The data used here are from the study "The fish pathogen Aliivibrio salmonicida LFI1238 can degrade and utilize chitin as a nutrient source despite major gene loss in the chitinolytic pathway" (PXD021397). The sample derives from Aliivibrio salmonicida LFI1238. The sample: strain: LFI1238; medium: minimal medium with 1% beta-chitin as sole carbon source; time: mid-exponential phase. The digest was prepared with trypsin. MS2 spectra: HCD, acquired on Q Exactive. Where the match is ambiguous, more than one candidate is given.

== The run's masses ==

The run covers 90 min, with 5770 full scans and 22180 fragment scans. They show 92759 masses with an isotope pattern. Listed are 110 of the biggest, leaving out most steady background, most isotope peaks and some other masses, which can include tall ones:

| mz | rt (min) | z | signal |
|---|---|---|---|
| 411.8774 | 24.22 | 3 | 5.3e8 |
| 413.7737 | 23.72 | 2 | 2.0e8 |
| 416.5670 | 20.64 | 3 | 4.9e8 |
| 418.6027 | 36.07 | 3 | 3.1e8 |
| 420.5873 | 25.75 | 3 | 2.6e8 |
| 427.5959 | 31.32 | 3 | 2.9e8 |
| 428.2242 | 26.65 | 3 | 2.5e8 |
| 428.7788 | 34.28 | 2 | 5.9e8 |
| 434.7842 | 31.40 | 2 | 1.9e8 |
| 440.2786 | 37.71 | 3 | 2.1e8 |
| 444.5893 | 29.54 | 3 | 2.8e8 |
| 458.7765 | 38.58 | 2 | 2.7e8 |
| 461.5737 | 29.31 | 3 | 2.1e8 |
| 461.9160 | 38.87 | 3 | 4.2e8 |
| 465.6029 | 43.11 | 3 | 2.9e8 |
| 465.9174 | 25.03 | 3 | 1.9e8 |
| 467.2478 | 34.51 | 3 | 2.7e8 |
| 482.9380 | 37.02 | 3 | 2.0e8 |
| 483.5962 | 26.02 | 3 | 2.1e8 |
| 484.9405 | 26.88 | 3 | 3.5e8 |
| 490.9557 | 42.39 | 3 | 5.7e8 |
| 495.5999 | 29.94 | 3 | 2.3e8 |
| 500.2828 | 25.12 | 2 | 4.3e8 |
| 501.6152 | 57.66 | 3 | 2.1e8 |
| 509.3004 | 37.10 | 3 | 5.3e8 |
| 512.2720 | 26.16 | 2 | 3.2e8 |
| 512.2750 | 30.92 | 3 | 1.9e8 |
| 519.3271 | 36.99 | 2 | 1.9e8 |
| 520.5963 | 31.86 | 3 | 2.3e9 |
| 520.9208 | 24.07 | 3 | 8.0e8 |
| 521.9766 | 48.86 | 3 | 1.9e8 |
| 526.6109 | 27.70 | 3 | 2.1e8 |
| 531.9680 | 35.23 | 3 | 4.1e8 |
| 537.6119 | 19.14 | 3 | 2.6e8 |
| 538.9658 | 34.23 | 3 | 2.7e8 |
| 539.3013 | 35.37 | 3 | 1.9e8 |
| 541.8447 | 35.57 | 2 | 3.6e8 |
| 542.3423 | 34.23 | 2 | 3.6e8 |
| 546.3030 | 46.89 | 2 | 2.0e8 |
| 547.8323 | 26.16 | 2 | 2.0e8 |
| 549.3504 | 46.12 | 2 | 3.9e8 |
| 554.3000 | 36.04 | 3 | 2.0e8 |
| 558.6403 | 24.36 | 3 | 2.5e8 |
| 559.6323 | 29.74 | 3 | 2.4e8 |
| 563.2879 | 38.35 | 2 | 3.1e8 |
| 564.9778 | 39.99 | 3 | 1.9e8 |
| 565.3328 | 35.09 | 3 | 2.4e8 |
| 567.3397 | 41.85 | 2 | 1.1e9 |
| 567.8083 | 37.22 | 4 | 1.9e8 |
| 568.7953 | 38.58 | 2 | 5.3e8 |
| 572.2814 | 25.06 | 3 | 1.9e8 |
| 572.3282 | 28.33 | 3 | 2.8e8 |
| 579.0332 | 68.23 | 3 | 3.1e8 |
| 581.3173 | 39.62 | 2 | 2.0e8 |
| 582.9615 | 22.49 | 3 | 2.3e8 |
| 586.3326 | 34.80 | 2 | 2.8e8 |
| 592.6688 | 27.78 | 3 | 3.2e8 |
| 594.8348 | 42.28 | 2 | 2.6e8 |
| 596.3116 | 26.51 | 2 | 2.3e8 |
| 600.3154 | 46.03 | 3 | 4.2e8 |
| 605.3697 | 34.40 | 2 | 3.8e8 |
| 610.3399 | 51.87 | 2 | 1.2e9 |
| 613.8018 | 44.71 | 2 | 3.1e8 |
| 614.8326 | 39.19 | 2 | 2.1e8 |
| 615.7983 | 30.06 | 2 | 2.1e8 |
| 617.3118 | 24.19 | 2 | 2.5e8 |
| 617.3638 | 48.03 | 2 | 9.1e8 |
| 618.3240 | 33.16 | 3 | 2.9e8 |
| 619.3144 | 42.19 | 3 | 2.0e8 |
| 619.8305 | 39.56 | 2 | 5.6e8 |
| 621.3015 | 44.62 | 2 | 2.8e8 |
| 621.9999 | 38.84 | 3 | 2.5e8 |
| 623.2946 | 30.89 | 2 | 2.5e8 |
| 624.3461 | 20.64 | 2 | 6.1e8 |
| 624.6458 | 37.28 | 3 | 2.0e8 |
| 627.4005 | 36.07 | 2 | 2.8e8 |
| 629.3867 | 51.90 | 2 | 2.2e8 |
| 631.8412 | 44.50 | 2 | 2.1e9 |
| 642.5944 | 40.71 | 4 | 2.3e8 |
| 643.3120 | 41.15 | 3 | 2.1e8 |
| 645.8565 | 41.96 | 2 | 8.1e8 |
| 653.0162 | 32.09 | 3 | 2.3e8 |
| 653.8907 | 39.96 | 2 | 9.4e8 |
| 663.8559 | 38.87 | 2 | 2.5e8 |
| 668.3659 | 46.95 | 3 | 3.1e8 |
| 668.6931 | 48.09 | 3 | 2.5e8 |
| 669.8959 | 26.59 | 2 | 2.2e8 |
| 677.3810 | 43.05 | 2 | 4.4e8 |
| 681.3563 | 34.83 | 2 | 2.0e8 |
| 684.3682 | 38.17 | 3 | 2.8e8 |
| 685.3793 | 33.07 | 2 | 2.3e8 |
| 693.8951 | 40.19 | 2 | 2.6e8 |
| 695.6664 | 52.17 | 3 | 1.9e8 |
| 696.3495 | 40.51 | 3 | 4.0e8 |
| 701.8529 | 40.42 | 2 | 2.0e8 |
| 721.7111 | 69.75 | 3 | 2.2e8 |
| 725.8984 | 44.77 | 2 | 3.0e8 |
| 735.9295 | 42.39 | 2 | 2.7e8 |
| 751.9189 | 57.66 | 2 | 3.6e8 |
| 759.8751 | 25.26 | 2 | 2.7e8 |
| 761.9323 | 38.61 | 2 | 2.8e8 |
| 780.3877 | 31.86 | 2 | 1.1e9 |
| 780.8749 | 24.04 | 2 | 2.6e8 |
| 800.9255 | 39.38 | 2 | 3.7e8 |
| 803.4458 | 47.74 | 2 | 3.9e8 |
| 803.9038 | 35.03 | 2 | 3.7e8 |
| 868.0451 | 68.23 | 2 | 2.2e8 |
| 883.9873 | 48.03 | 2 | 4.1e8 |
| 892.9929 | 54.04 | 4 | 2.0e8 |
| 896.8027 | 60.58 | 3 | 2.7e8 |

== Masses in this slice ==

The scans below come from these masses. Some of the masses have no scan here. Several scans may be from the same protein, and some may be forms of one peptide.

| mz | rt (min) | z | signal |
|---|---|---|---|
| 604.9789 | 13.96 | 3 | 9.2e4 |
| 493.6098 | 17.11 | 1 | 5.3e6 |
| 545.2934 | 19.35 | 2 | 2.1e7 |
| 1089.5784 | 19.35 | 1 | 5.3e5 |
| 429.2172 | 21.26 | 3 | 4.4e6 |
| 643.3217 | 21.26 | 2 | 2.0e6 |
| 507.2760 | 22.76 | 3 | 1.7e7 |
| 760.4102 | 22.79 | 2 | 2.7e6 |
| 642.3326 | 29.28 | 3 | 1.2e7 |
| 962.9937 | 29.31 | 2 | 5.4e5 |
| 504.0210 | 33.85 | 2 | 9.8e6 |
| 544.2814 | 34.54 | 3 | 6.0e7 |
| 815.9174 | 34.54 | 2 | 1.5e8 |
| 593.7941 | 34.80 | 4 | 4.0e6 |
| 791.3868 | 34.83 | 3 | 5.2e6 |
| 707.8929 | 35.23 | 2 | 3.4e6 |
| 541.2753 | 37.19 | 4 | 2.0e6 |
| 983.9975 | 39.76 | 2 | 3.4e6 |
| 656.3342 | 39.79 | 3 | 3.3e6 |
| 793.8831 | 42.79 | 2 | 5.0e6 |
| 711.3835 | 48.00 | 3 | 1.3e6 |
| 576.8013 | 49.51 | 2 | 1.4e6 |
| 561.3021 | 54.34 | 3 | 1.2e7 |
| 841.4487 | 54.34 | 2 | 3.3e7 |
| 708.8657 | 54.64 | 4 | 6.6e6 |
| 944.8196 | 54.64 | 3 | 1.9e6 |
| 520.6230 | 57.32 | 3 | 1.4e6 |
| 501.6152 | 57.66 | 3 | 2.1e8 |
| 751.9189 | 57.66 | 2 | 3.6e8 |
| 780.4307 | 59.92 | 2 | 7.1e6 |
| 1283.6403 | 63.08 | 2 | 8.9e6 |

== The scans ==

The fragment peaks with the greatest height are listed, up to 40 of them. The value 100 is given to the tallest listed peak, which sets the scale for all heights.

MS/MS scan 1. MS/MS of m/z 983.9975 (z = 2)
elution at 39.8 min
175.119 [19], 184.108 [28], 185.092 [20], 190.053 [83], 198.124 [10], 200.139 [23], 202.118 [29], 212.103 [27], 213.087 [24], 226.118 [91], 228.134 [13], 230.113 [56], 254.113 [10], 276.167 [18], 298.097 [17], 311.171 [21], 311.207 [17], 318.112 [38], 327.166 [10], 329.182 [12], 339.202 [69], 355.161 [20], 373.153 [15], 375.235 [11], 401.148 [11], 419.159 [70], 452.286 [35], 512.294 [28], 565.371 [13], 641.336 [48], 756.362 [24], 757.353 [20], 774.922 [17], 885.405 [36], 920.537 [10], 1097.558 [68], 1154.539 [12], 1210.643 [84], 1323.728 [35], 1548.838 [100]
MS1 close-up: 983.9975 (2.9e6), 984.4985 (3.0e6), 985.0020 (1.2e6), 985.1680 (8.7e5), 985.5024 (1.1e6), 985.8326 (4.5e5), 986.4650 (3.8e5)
Possible identities:
1. (ac)-M(ox)QTPQILIVEDEHVTR - 99%
Protein: Aerobic respiration control protein ArcA (arcA, B6EKZ0)
Ion assignments: {"1548.838": "y13", "226.118": "int. PQ", "1210.643": "y10", "190.053": "b1", "419.159": "b3", "339.202": "int. PQI", "1097.558": "y9", "230.113": "int. QT", "641.336": "y5", "318.112": "b2", "885.405": "y7", "1323.728": "y11", "452.286": "int. PQIL", "202.118": "int. QT-CO", "512.294": "y4", "212.103": "int. QT-H2O", "756.362": "y6", "355.161": "b3-CH4SO", "757.353": "b6", "175.119": "y1", "276.167": "y2", "774.922": "y13++", "565.371": "int. PQILI", "401.148": "b3-H2O", "375.235": "y3", "254.113": "b2-CH4SO", "198.124": "int. PQ-CO", "327.166": "int. QTP"}

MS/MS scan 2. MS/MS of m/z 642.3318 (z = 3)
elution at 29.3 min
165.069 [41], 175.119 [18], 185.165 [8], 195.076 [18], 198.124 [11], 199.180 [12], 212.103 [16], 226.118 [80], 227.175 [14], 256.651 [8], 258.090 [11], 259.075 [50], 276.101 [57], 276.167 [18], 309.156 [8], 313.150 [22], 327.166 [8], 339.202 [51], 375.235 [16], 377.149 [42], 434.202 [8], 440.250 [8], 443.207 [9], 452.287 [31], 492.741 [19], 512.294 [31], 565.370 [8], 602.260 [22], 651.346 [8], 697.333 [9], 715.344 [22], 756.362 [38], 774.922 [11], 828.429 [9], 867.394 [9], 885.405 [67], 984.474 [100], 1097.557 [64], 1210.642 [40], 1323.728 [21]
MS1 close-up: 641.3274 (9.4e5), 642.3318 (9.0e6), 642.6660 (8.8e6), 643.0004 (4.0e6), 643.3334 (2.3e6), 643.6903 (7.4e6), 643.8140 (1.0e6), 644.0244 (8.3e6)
Against scan 1, the neutral mass is about 42.01 Da lighter. Shared peaks include that scan's y3, y4, y6, y7, y9, y10, y11 and y13++. Shifted by that mass: that scan's b2 to 276.101, b3 to 377.149, b6 to 715.344.
Possible identities:
1. M(ox)QTPQILIVEDEHVTR - 99%
Protein: Aerobic respiration control protein ArcA (arcA, B6EKZ0)
Ion assignments: {"984.474": "y8", "226.118": "int. PQ", "885.405": "y7", "1097.557": "y9", "276.101": "b2", "339.202": "int. PQI", "259.075": "b2-NH3", "377.149": "b3", "1210.642": "y10", "756.362": "y6", "512.294": "y4", "452.287": "int. PQIL", "715.344": "b6", "602.260": "b5", "313.150": "b3-CH4SO", "1323.728": "y11", "492.741": "y8++", "175.119": "y1", "276.167": "y2", "375.235": "y3", "212.103": "b2-CH4SO", "227.175": "int. IL", "199.180": "int. IL-CO", "258.090": "b2-H2O", "198.124": "int. PQ-CO", "774.922": "y13++", "867.394": "y7-H2O", "443.207": "y7++", "828.429": "b7", "697.333": "b6-H2O", "434.202": "y7-H2O++", "651.346": "b6-CH4SO", "309.156": "int. QTP-H2O", "565.370": "int. PQILI", "440.250": "int. TPQI", "327.166": "int. QTP", "256.651": "y4++"}

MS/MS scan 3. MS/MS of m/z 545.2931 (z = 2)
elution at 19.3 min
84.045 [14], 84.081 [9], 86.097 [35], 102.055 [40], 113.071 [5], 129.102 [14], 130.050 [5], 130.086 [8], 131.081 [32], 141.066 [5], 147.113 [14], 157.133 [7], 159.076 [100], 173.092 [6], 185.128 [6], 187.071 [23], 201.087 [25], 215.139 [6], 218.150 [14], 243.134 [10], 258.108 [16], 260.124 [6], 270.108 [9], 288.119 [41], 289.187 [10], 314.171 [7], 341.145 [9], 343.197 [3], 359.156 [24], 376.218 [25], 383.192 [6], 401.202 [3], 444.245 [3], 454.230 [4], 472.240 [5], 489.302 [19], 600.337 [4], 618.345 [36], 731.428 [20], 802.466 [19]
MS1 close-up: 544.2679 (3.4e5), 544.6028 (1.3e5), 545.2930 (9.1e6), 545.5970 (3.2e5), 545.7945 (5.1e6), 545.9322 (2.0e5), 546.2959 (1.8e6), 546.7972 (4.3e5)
Possible identities:
1. TGEAIEISAAK - 99%
Protein: DNA-binding protein HU-beta (hupB, B6EHK7)
Ion assignments: {"159.076": "b2", "288.119": "b3", "102.055": "E immonium", "618.345": "y6", "86.097": "L/I immonium", "131.081": "a2", "201.087": "int. EA", "376.218": "y4", "359.156": "b4", "187.071": "int. GE", "731.428": "y7", "802.466": "y8", "489.302": "y5", "258.108": "int. GEA", "129.102": "y1-H2O", "218.150": "y2", "84.045": "E-H2O immonium", "147.113": "y1", "289.187": "y3", "243.134": "int. IE", "84.081": "K-NH3 immonium", "270.108": "b3-H2O", "341.145": "b4-H2O", "130.086": "y1-NH3", "314.171": "int. EAI", "157.133": "int. AI-CO", "215.139": "int. IE-CO", "173.092": "int. EA-CO", "185.128": "int. AI", "260.124": "a3", "141.066": "b2-H2O", "472.240": "b5", "454.230": "b5-H2O", "600.337": "y6-H2O", "444.245": "a5", "343.197": "int. ISAA", "401.202": "int. EISA"}

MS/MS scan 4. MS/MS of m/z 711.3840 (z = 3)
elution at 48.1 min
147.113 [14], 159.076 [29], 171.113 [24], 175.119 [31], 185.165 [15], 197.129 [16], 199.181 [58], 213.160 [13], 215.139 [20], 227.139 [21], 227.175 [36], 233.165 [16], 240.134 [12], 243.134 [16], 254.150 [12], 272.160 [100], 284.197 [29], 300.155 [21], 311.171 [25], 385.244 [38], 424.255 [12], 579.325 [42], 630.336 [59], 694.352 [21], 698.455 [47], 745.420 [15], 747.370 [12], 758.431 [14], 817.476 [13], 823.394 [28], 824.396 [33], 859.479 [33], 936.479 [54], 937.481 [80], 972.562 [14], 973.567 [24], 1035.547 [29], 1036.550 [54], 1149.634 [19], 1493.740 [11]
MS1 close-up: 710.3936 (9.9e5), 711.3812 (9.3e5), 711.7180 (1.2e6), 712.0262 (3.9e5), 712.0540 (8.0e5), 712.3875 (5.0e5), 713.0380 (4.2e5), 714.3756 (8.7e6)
Possible identities:
1. ILGLEIGADDYITKPFNPR - 90%
Protein: Aerobic respiration control protein ArcA (arcA, B6EKZ0)
Ion assignments: {"630.336": "y5", "199.181": "a2", "227.175": "b2", "859.479": "y7", "175.119": "y1", "284.197": "b3", "300.155": "int. GLE", "972.562": "y8", "758.431": "y6", "747.370": "y13++", "1493.740": "y13"}
Probably co-isolated: SALLVLEDGTVFR (2+, m/z 710.40): b2 159.076, b3 272.160, b4 385.244, y5 579.325, y6 694.352, y7 823.394, y8 936.479, y9 1035.547

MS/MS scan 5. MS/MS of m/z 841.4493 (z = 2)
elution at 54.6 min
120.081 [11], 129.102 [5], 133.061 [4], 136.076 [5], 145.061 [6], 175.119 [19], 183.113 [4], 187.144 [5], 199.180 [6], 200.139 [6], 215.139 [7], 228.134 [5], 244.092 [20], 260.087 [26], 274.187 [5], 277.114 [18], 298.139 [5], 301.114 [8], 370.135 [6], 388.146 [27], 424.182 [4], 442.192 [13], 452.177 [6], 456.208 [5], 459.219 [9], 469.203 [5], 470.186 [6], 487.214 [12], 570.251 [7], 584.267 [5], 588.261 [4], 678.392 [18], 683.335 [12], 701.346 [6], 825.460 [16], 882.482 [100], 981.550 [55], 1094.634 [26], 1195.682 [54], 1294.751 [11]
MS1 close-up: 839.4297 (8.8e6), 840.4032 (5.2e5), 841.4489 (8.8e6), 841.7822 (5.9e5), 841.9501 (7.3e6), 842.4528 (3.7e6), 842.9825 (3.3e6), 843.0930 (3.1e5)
Possible identities:
1. SGDQVTLVGFGSFIVR - 99%
Protein: DNA-binding protein HU-beta (hupB, B6EHK7)
Ion assignments: {"882.482": "y8", "981.550": "y9", "1195.682": "y11", "388.146": "b4", "260.087": "b3", "1094.634": "y10", "244.092": "int. DQ", "175.119": "y1", "678.392": "y6", "825.460": "y7", "487.214": "b5", "683.335": "b7-H2O", "120.081": "F immonium", "1294.751": "y12", "459.219": "a5", "301.114": "int. GDQ", "570.251": "b6-H2O", "215.139": "int. TL", "145.061": "b2", "370.135": "b4-H2O", "200.139": "int. QV-CO", "701.346": "b7", "470.186": "b5-NH3", "274.187": "y2", "228.134": "int. QV", "469.203": "b5-H2O", "187.144": "int. TL-CO", "588.261": "b6"}

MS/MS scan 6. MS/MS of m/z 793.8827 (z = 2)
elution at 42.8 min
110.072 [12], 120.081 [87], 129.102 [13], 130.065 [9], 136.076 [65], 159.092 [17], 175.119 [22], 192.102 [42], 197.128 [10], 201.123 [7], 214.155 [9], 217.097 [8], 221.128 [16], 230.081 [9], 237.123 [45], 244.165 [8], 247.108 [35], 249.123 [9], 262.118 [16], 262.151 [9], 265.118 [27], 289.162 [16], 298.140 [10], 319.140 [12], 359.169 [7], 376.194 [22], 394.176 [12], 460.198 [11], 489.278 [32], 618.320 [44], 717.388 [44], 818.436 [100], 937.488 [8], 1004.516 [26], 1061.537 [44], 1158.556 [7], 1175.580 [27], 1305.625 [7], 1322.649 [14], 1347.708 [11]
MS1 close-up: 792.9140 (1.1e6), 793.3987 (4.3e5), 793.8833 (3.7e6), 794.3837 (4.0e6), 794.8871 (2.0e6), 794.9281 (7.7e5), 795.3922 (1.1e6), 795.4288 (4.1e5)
Possible identities:
1. YTFNGWTVEINSR - 99%
Protein: Aerobic respiration control protein ArcA (arcA, B6EKZ0)
Ion assignments: {"818.436": "y7", "120.081": "F immonium", "136.076": "Y immonium", "237.123": "a2", "717.388": "y6", "618.320": "y5", "1061.537": "y9", "247.108": "b2-H2O", "489.278": "y4", "1175.580": "y10", "265.118": "b2", "1004.516": "y8", "376.194": "y3", "175.119": "y1", "159.092": "W immonium", "221.128": "int. TF-CO", "262.118": "int. FN", "1322.649": "y11", "394.176": "b3-H2O", "319.140": "int. FNG", "262.151": "y2", "249.123": "int. TF", "201.123": "int. TV", "359.169": "y3-NH3", "1305.625": "y11-NH3", "1158.556": "y10-NH3"}

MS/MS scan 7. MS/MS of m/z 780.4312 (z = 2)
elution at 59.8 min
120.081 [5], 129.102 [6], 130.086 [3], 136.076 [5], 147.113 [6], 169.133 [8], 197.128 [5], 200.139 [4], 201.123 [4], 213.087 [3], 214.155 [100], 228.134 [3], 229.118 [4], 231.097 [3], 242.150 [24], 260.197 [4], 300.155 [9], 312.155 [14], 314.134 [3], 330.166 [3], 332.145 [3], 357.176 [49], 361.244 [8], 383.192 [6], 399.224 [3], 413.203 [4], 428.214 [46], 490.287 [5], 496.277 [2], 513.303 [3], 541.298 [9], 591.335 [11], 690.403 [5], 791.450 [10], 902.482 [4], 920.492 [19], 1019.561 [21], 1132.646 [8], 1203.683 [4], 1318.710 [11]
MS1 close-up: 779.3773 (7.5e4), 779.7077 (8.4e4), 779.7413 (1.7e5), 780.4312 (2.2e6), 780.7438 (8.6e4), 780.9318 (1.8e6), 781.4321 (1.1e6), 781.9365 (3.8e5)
Possible identities:
1. (cam)-ALDALVETVTETLK - 75%
Protein: DNA-binding protein HU-beta (hupB, B6EHK7), if the peptide is right
Ion assignments: {"214.155": "a2", "357.176": "b3", "428.214": "b4", "242.150": "b2", "1019.561": "y9", "920.492": "y8", "312.155": "int. VET-H2O", "591.335": "y5", "1318.710": "y12", "791.450": "y7", "541.298": "b5", "300.155": "int. LDA", "1132.646": "y10", "361.244": "y3", "147.113": "y1", "129.102": "y1-H2O", "490.287": "y4", "690.403": "y6", "1203.683": "y11", "229.118": "int. LD", "201.123": "int. TV", "260.197": "y2", "902.482": "y8-H2O", "231.097": "int. ET", "314.134": "int. TET-H2O", "513.303": "a5", "399.224": "int. DALV", "330.166": "int. VET", "332.145": "int. TET", "130.086": "y1-NH3", "213.087": "int. ET-H2O"}

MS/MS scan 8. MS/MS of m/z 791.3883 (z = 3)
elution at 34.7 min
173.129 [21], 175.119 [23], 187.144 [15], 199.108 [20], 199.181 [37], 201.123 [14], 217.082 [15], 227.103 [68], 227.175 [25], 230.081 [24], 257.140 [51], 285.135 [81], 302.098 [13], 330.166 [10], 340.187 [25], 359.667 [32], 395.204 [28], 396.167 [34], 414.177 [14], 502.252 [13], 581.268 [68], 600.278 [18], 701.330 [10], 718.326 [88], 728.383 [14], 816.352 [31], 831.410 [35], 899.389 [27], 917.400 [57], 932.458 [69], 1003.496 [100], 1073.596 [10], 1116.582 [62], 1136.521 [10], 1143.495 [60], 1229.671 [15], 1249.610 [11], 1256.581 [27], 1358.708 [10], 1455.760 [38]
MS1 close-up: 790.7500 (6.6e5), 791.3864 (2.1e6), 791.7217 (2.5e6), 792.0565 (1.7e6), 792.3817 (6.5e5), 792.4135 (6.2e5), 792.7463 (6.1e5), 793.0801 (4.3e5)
Possible identities:
1. HFESVTDTPEIIATIHGEGYR - 99%
Protein: Aerobic respiration control protein ArcA (arcA, B6EKZ0)
Ion assignments: {"1003.496": "y9", "718.326": "y6", "285.135": "b2", "932.458": "y8", "227.103": "int. PE", "581.268": "y5", "1116.582": "y10", "1143.495": "b10", "917.400": "b8", "257.140": "a2", "1455.760": "y13", "199.181": "int. II-CO", "831.410": "y7", "396.167": "b3-H2O", "359.667": "y6++", "816.352": "b7", "395.204": "y3", "899.389": "b8-H2O", "1256.581": "b11", "340.187": "int. PEI", "227.175": "int. II", "175.119": "y1", "173.129": "int. VT-CO", "199.108": "int. TP", "600.278": "b5", "217.082": "int. ES", "1229.671": "y11", "728.383": "y13++", "414.177": "b3", "201.123": "int. VT", "502.252": "y9++", "701.330": "b6", "1358.708": "y12"}

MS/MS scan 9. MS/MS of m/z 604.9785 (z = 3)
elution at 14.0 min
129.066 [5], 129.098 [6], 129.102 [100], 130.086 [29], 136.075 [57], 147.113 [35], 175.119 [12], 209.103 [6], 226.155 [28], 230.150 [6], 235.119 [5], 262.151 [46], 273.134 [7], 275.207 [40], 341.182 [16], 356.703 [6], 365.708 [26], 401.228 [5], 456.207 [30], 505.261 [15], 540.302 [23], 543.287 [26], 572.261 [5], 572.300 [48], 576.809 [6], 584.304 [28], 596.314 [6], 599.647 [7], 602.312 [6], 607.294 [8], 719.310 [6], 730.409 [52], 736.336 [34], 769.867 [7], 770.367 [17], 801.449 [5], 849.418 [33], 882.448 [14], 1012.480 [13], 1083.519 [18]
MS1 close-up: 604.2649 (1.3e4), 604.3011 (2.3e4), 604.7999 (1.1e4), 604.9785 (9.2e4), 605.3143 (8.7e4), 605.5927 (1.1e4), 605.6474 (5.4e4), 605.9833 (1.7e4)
Possible identities:
1. GANNHLEIYAPKDDKK - 99%
Protein: DNA-damage-inducible protein I (DinI) (VSAL_I1396, B6EKQ8)
Ion assignments: {"129.102": "y1-H2O", "136.075": "Y immonium", "730.409": "y6", "275.207": "y2", "147.113": "y1", "736.336": "b7", "849.418": "b8", "456.207": "int. PKDD", "130.086": "y1-NH3", "226.155": "int. PK", "584.304": "int. PKDDK", "365.708": "y6++", "1083.519": "b10", "341.182": "int. PKD", "505.261": "y4", "1012.480": "b9", "607.294": "b6", "769.867": "b14++", "719.310": "b7-NH3", "356.703": "y6-H2O++", "129.066": "b2", "801.449": "y7", "401.228": "y7++"}

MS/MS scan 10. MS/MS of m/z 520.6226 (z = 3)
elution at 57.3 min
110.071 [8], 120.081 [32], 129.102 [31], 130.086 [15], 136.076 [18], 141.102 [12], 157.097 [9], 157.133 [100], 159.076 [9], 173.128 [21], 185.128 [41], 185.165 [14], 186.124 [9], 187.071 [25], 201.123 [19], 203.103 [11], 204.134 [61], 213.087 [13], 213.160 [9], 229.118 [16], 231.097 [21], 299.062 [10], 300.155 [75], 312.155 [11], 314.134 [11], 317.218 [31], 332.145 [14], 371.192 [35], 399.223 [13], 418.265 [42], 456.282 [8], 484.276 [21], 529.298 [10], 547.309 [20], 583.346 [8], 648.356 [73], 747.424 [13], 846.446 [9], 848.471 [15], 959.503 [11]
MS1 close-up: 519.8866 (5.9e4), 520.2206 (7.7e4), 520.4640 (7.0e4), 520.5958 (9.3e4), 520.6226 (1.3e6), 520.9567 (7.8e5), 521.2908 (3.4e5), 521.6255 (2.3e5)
Possible identities: none found

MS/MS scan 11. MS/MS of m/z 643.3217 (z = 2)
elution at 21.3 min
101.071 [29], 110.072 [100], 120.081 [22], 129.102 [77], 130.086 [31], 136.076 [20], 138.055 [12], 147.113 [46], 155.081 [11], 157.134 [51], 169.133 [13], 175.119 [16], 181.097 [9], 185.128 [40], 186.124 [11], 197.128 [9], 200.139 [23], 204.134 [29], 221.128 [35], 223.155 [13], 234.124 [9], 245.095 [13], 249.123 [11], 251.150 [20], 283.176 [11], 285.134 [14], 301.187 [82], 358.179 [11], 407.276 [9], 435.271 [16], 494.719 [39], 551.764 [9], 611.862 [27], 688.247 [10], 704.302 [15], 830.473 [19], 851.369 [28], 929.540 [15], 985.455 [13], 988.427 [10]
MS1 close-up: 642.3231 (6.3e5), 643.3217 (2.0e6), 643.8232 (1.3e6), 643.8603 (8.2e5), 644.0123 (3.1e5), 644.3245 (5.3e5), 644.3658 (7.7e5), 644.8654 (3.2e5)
Possible identities:
1. ALLHFC(cam)ENPGK - 99%
Protein: Aerobic respiration control protein ArcA (arcA, B6EKZ0)
Ion assignments: {"110.072": "H immonium", "301.187": "y3", "129.102": "y1-H2O", "157.134": "a2", "147.113": "y1", "185.128": "b2", "494.719": "y8++", "130.086": "y1-NH3", "204.134": "y2", "851.369": "y7", "120.081": "F immonium", "251.150": "int. LH", "435.271": "b4", "704.302": "y6", "285.134": "int. HF", "223.155": "int. LH-CO", "985.455": "b8", "186.124": "y2-H2O", "155.081": "int. PG", "283.176": "y3-H2O", "988.427": "y8", "407.276": "a4"}

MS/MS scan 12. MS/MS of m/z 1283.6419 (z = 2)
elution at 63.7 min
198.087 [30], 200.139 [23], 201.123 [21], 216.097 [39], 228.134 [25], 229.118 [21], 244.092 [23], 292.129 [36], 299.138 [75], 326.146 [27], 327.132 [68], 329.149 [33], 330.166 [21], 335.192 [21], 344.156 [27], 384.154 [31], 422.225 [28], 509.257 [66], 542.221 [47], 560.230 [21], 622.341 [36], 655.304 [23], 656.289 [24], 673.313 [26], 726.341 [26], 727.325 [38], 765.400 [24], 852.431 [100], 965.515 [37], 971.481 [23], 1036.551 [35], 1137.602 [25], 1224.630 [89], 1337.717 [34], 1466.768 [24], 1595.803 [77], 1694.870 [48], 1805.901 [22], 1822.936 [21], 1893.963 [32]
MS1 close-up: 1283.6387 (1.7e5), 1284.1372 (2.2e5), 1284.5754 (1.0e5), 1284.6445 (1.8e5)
Possible identities: no peptide assigned

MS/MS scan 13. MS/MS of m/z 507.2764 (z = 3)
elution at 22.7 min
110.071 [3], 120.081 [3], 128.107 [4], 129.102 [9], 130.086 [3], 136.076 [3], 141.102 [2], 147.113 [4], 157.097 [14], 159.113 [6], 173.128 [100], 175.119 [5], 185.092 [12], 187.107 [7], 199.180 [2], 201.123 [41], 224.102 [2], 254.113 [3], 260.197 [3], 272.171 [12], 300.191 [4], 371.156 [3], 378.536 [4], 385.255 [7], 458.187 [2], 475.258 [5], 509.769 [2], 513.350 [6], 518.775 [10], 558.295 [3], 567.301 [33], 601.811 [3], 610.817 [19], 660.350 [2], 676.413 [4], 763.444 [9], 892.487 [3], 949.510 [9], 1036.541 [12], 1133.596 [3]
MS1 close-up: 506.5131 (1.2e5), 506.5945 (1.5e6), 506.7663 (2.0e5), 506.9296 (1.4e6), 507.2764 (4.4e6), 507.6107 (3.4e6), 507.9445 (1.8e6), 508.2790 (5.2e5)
Possible identities:
1. SLVSPSGESYKLPR - 99%
Protein: Aerobic respiration control protein ArcA (arcA, B6EKZ0)
Ion assignments: {"173.128": "a2", "201.123": "b2", "567.301": "y10++", "610.817": "y11++", "157.097": "int. SP-CO", "185.092": "int. SP", "1036.541": "y9", "272.171": "y2", "518.775": "y9++", "949.510": "y8", "763.444": "y6", "385.255": "y3", "187.107": "int. VS", "159.113": "int. VS-CO", "513.350": "y4", "175.119": "y1", "475.258": "y8++", "676.413": "y5", "300.191": "b3", "371.156": "int. PSGE", "1133.596": "y10", "892.487": "y7", "601.811": "y11-H2O++", "136.076": "Y immonium", "558.295": "y10-H2O++", "509.769": "y9-H2O++", "660.350": "y12++", "458.187": "int. PSGES"}

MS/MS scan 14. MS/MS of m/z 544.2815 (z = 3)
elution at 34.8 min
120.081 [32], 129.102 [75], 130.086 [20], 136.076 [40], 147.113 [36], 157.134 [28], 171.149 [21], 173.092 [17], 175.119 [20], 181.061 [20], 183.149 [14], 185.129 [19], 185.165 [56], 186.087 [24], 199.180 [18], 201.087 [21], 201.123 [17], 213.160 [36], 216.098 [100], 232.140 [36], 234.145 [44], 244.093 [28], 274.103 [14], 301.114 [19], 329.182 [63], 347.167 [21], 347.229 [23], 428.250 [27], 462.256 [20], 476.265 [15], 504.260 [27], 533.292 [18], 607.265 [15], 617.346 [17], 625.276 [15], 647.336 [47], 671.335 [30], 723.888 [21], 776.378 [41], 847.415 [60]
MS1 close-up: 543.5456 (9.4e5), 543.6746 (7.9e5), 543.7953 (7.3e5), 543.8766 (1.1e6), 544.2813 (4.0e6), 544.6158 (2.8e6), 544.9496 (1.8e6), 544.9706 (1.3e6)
Possible identities:
1. SQLVDQIAENADISK - 99%
Protein: DNA-binding protein HU-beta (hupB, B6EHK7)
Ion assignments: {"216.098": "b2", "129.102": "y1-H2O", "329.182": "b3", "847.415": "y8", "185.165": "int. LV-CO", "647.336": "y6", "234.145": "y2", "776.378": "y7", "213.160": "int. LV", "147.113": "y1", "671.335": "b6", "244.093": "int. DQ", "157.134": "int. IA-CO", "428.250": "b4", "186.087": "int. NA", "347.229": "y3", "201.087": "int. AE", "462.256": "y4", "130.086": "y1-NH3", "301.114": "int. NAD", "185.129": "int. IA", "533.292": "y5", "201.123": "int. IS", "173.092": "int. AE-CO"}

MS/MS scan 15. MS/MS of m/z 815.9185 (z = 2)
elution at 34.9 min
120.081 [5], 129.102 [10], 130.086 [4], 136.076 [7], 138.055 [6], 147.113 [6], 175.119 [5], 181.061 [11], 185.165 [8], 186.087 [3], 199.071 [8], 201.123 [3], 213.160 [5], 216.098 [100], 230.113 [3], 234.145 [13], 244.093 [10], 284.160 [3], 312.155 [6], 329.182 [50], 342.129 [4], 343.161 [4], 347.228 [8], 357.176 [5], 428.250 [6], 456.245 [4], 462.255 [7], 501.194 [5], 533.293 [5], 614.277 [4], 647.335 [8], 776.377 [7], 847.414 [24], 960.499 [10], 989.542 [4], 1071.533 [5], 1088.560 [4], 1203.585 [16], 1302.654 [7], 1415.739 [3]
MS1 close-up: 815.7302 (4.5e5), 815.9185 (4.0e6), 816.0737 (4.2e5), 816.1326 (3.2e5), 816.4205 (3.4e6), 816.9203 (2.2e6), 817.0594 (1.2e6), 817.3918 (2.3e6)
Same neutral mass as scan 14, in a different charge state and at about the same time. The peaks in common include scan 14's y1, y2, y3, y4, y5, y6, y7 and y8.
Possible identities:
1. SQLVDQIAENADISK - 99%
Protein: DNA-binding protein HU-beta (hupB, B6EHK7)
Ion assignments: {"216.098": "b2", "329.182": "b3", "847.414": "y8", "1203.585": "y11", "234.145": "y2", "129.102": "y1-H2O", "960.499": "y9", "244.093": "int. DQ", "347.228": "y3", "185.165": "int. LV-CO", "199.071": "b2-NH3", "647.335": "y6", "776.377": "y7", "462.255": "y4", "1302.654": "y12", "428.250": "b4", "147.113": "y1", "312.155": "b3-NH3", "533.293": "y5", "213.160": "int. LV", "357.176": "int. DQI", "1071.533": "y10-NH3", "456.245": "int. QLVD", "1088.560": "y10", "343.161": "int. VDQ", "130.086": "y1-NH3", "186.087": "int. NA", "201.123": "int. IS", "1415.739": "y13"}

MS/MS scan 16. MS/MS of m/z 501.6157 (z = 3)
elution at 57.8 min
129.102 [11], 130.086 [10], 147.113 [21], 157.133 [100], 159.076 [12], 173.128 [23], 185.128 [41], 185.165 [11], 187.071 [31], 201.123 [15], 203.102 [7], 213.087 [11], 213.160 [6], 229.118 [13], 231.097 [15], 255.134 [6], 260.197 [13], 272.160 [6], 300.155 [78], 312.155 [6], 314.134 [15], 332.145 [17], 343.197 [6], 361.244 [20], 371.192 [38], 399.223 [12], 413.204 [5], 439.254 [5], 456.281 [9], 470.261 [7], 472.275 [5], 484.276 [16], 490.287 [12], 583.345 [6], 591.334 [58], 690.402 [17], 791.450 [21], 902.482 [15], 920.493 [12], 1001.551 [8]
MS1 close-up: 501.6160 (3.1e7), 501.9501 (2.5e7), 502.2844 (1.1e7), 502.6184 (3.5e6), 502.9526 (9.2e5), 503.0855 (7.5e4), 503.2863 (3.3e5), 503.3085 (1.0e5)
Possible identities:
1. ALDALVETVTETLK - 99%
Protein: DNA-binding protein HU-beta (hupB, B6EHK7)
Ion assignments: {"157.133": "a2", "300.155": "b3", "591.334": "y5", "185.128": "b2", "371.192": "b4", "187.071": "int. DA", "173.128": "int. TV-CO", "147.113": "y1", "791.450": "y7", "361.244": "y3", "690.402": "y6", "332.145": "int. TET", "484.276": "b5", "231.097": "int. ET", "201.123": "int. TV", "314.134": "int. TET-H2O", "902.482": "y8-H2O", "229.118": "int. LD", "260.197": "y2", "399.223": "int. DALV", "490.287": "y4", "920.493": "y8", "159.076": "int. DA-CO", "129.102": "y1-H2O", "185.165": "int. LV-CO", "213.087": "int. ET-H2O", "130.086": "y1-NH3", "456.281": "a5", "1001.551": "y9-H2O", "203.102": "int. ET-CO", "343.197": "a4", "583.345": "b6", "272.160": "a3", "213.160": "int. LV", "472.275": "y4-H2O"}

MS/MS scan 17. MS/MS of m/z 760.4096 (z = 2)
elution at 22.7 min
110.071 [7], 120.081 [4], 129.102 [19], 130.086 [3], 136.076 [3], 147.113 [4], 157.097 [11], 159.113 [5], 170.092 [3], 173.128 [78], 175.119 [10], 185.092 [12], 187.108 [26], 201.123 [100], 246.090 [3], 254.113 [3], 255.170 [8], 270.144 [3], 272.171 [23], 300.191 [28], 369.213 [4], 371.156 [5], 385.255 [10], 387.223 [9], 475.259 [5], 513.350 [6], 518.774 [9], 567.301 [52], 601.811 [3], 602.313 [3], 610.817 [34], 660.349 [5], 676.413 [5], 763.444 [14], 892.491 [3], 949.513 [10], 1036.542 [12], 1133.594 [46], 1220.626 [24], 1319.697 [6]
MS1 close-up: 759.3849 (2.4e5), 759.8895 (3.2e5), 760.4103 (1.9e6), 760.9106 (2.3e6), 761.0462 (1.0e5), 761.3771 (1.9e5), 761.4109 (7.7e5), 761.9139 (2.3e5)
The same neutral mass as scan 13, in a different charge state and at about the same time. The peaks in common include that scan's y8, y8++, y9, y9++, y10, y10++, y11++ and y12++.
Possible identities:
1. SLVSPSGESYKLPR - 99%
Protein: Aerobic respiration control protein ArcA (arcA, B6EKZ0)
Ion assignments: {"201.123": "b2", "173.128": "a2", "567.301": "y10++", "1133.594": "y10", "610.817": "y11++", "300.191": "b3", "187.108": "int. VS", "1220.626": "y11", "272.171": "y2", "763.444": "y6", "1036.542": "y9", "185.092": "int. SP", "157.097": "int. SP-CO", "385.255": "y3", "175.119": "y1", "949.513": "y8", "387.223": "b4", "518.774": "y9++", "513.350": "y4", "1319.697": "y12", "676.413": "y5", "475.259": "y8++", "660.349": "y12++", "159.113": "int. VS-CO", "371.156": "int. PSGE", "369.213": "b4-H2O", "602.313": "y11-H2O++ isotope", "601.811": "y11-H2O++", "136.076": "Y immonium", "892.491": "y7"}

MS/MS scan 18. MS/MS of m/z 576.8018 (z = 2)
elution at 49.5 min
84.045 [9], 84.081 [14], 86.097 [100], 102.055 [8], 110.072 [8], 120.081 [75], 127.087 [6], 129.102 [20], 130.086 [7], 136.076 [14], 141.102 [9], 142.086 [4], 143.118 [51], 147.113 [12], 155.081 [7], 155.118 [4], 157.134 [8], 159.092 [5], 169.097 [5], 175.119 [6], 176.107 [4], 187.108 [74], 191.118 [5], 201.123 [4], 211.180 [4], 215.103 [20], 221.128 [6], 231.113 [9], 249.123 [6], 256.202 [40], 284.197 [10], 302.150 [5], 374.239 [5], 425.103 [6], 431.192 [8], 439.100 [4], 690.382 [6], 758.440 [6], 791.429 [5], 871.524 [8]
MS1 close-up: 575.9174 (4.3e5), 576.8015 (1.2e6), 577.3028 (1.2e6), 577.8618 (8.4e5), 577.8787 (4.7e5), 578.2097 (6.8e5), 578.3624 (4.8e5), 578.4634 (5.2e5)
Possible identities:
1. DVFTLPGFEK - 90%
Protein: Ribosomal RNA small subunit methyltransferase B (rsmB, B6EP19)
Ion assignments: {"86.097": "L/I immonium", "120.081": "F immonium", "187.108": "a2", "129.102": "y1-H2O", "215.103": "b2", "84.081": "K-NH3 immonium", "147.113": "y1", "84.045": "E-H2O immonium", "231.113": "int. FT-H2O", "431.192": "int. PGFE", "102.055": "E immonium", "130.086": "y1-NH3", "155.081": "int. PG", "249.123": "int. FT", "127.087": "int. PG-CO", "690.382": "y6", "221.128": "int. FT-CO", "302.150": "int. PGF", "791.429": "y7"}

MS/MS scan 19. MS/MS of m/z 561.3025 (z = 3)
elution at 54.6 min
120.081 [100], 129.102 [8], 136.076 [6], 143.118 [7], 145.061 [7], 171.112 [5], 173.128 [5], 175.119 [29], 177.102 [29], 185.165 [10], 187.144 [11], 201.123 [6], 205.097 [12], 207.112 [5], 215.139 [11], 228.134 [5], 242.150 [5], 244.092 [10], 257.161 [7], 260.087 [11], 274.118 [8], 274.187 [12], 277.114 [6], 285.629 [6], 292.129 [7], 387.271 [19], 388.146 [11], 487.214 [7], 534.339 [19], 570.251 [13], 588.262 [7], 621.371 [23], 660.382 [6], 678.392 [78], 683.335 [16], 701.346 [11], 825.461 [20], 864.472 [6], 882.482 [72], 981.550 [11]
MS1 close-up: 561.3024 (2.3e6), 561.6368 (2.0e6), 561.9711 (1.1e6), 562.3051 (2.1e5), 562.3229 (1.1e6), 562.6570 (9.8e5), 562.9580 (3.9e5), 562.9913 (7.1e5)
Same neutral mass as scan 5, at another charge and at about the same time. Recurring here: that scan's b6, b7, y1, y2, y6, y7, y8 and y9.
Possible identities:
1. SGDQVTLVGFGSFIVR - 99%
Protein: DNA-binding protein HU-beta (hupB, B6EHK7)
Ion assignments: {"120.081": "F immonium", "678.392": "y6", "882.482": "y8", "175.119": "y1", "177.102": "int. GF-CO", "621.371": "y5", "825.461": "y7", "534.339": "y4", "387.271": "y3", "683.335": "b7-H2O", "570.251": "b6-H2O", "205.097": "int. GF", "274.187": "y2", "981.550": "y9", "388.146": "b4", "187.144": "int. TL-CO", "701.346": "b7", "260.087": "b3", "215.139": "int. TL", "244.092": "int. DQ", "274.118": "int. FGS-H2O", "487.214": "b5", "257.161": "y2-NH3", "588.262": "b6", "145.061": "b2", "292.129": "int. FGS", "201.123": "int. VT", "660.382": "y6-H2O", "864.472": "y8-H2O", "228.134": "int. QV", "173.128": "int. VT-CO"}

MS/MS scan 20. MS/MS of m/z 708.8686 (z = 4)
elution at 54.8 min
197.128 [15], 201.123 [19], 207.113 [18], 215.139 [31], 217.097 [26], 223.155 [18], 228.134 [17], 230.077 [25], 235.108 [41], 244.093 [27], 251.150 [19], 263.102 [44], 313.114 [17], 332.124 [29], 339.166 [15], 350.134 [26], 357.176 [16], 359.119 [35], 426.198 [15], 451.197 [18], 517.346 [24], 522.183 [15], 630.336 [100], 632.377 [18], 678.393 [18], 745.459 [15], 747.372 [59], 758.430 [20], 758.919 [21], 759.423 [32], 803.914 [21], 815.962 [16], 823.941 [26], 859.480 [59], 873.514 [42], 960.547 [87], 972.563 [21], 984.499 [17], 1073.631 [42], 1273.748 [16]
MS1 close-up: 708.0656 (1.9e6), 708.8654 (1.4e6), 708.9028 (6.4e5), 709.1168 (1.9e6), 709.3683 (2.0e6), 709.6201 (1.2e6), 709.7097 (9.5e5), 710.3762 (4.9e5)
Against scan 4, this peptide measures about 700.32 Da heavier. Shared peaks include scan 4's y5, y6, y7, y8 and y13++. Moved by the same mass: scan 4's b3 to 984.499 (b9 here).
Possible identities:
1. DNEVDKILGLEIGADDYITKPFNPR - 90%
Protein: Aerobic respiration control protein ArcA (arcA, B6EKZ0)
Ion assignments: {"630.336": "y5", "747.372": "y13++", "859.480": "y7", "359.119": "b3", "244.093": "int. GAD", "230.077": "b2", "803.914": "y14++", "972.563": "y8", "758.430": "y6", "984.499": "b9", "357.176": "int. IGAD"}

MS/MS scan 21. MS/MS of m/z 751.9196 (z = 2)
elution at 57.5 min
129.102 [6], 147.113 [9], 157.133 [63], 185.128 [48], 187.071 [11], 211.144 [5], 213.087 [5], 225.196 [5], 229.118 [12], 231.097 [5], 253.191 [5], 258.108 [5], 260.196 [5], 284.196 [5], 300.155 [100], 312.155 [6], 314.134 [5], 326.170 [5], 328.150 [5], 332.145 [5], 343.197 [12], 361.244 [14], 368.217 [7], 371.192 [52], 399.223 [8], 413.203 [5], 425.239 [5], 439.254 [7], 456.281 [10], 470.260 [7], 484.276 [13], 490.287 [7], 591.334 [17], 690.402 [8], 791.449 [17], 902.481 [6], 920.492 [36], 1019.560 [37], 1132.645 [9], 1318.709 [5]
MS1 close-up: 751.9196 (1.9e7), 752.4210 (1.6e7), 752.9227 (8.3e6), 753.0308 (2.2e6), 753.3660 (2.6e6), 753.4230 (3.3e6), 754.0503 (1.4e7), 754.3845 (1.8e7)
The same neutral mass as scan 16, at another charge and at about the same time. The peaks in common include scan 16's y1, y2, y3, y4, y5, y6, y7 and y8.
Possible identities:
1. ALDALVETVTETLK - 99%
Protein: DNA-binding protein HU-beta (hupB, B6EHK7)
Ion assignments: {"300.155": "b3", "157.133": "a2", "371.192": "b4", "185.128": "b2", "1019.560": "y9", "920.492": "y8", "591.334": "y5", "791.449": "y7", "361.244": "y3", "484.276": "b5", "229.118": "int. LD", "343.197": "a4", "187.071": "int. DA", "456.281": "a5", "1132.645": "y10", "147.113": "y1", "399.223": "int. DALV", "690.402": "y6", "490.287": "y4", "902.481": "y8-H2O", "129.102": "y1-H2O", "260.196": "y2", "1318.709": "y12", "231.097": "int. ET", "332.145": "int. TET", "314.134": "int. TET-H2O", "213.087": "int. ET-H2O", "284.196": "int. ALV"}

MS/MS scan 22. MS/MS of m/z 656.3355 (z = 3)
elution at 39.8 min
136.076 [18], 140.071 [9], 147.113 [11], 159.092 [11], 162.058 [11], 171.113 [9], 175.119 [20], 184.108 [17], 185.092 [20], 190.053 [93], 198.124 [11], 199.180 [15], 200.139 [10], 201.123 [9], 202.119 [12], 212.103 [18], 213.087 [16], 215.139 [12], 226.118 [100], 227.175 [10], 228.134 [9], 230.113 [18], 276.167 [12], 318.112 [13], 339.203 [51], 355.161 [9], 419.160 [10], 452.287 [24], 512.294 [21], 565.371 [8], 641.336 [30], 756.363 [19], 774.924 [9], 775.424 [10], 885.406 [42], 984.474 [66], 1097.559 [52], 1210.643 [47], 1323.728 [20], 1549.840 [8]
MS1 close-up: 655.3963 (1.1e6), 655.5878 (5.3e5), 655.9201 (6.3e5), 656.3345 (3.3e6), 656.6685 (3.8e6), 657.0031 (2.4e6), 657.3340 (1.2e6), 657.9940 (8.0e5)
The same neutral mass as scan 1, at another charge and at about the same time. The peaks in common include scan 1's y4, y5, y6, y7, y9, y10, y11 and y13++.
Possible identities:
1. (ac)-M(ox)QTPQILIVEDEHVTR - 99%
Protein: Aerobic respiration control protein ArcA (arcA, B6EKZ0)
Ion assignments: {"226.118": "int. PQ", "190.053": "b1", "984.474": "y8", "1097.559": "y9", "339.203": "int. PQI", "1210.643": "y10", "885.406": "y7", "641.336": "y5", "452.287": "int. PQIL", "512.294": "y4", "1323.728": "y11", "175.119": "y1", "756.363": "y6", "230.113": "int. QT", "212.103": "int. QT-H2O", "199.180": "int. IL-CO", "318.112": "b2", "276.167": "y2", "202.119": "int. QT-CO", "162.058": "a1", "198.124": "int. PQ-CO", "775.424": "y13++ isotope", "227.175": "int. IL", "419.160": "b3", "355.161": "b3-CH4SO", "774.924": "y13++", "201.123": "int. VT", "565.371": "int. PQILI"}

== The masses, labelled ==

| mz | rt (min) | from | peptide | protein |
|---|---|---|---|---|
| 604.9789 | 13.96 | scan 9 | GANNHLEIYAPKDDKK | DNA-damage-inducible protein I (DinI) (B6EKQ8) |
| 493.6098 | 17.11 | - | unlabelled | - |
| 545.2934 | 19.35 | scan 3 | TGEAIEISAAK | hupB |
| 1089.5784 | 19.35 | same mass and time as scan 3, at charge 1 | TGEAIEISAAK | hupB |
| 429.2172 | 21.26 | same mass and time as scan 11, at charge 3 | ALLHFC(cam)ENPGK | arcA |
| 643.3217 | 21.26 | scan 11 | ALLHFC(cam)ENPGK | arcA |
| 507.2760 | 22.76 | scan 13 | SLVSPSGESYKLPR | arcA |
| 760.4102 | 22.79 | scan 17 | SLVSPSGESYKLPR | arcA |
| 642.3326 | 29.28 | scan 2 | M(ox)QTPQILIVEDEHVTR | arcA |
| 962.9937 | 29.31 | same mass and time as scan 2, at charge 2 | M(ox)QTPQILIVEDEHVTR | arcA |
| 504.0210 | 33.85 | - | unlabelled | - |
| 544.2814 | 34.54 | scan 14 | SQLVDQIAENADISK | hupB |
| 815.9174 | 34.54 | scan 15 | SQLVDQIAENADISK | hupB |
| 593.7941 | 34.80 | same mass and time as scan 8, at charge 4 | HFESVTDTPEIIATIHGEGYR | arcA |
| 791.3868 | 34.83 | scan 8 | HFESVTDTPEIIATIHGEGYR | arcA |
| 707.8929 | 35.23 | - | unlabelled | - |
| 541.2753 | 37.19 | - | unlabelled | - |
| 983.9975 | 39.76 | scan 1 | (ac)-M(ox)QTPQILIVEDEHVTR | arcA |
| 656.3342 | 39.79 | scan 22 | (ac)-M(ox)QTPQILIVEDEHVTR | arcA |
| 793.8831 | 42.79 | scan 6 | YTFNGWTVEINSR | arcA |
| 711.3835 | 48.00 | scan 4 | ILGLEIGADDYITKPFNPR | arcA |
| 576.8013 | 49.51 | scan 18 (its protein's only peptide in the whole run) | DVFTLPGFEK | rsmB (rests on one peptide) |
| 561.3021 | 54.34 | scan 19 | SGDQVTLVGFGSFIVR | hupB |
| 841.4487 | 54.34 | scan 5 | SGDQVTLVGFGSFIVR | hupB |
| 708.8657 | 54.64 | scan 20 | DNEVDKILGLEIGADDYITKPFNPR | arcA |
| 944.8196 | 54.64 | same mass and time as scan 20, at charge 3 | DNEVDKILGLEIGADDYITKPFNPR | arcA |
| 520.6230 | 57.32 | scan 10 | unlabelled | - |
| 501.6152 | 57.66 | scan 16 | ALDALVETVTETLK | hupB |
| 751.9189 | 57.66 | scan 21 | ALDALVETVTETLK | hupB |
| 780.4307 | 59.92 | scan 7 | (cam)-ALDALVETVTETLK (uncertain) | hupB, if the peptide is right |
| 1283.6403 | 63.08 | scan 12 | unlabelled | - |

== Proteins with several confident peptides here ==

- Scans 1, 2, 4, 6, 8, 11, 13, 17, 20 and 22: 7 peptides of Aerobic respiration control protein ArcA (arcA, B6EKZ0). These scans cover residues 1-16, 84-108, 137-163, 168-178 and 211-231 of its 239 residues.
- Scans 3, 5, 14, 15, 16, 19 and 21: 4 peptides of DNA-binding protein HU-beta (hupB, B6EHK7). These scans cover residues 12-26, 32-61 and 73-83 of its 98 residues. Scan 7 may belong here too.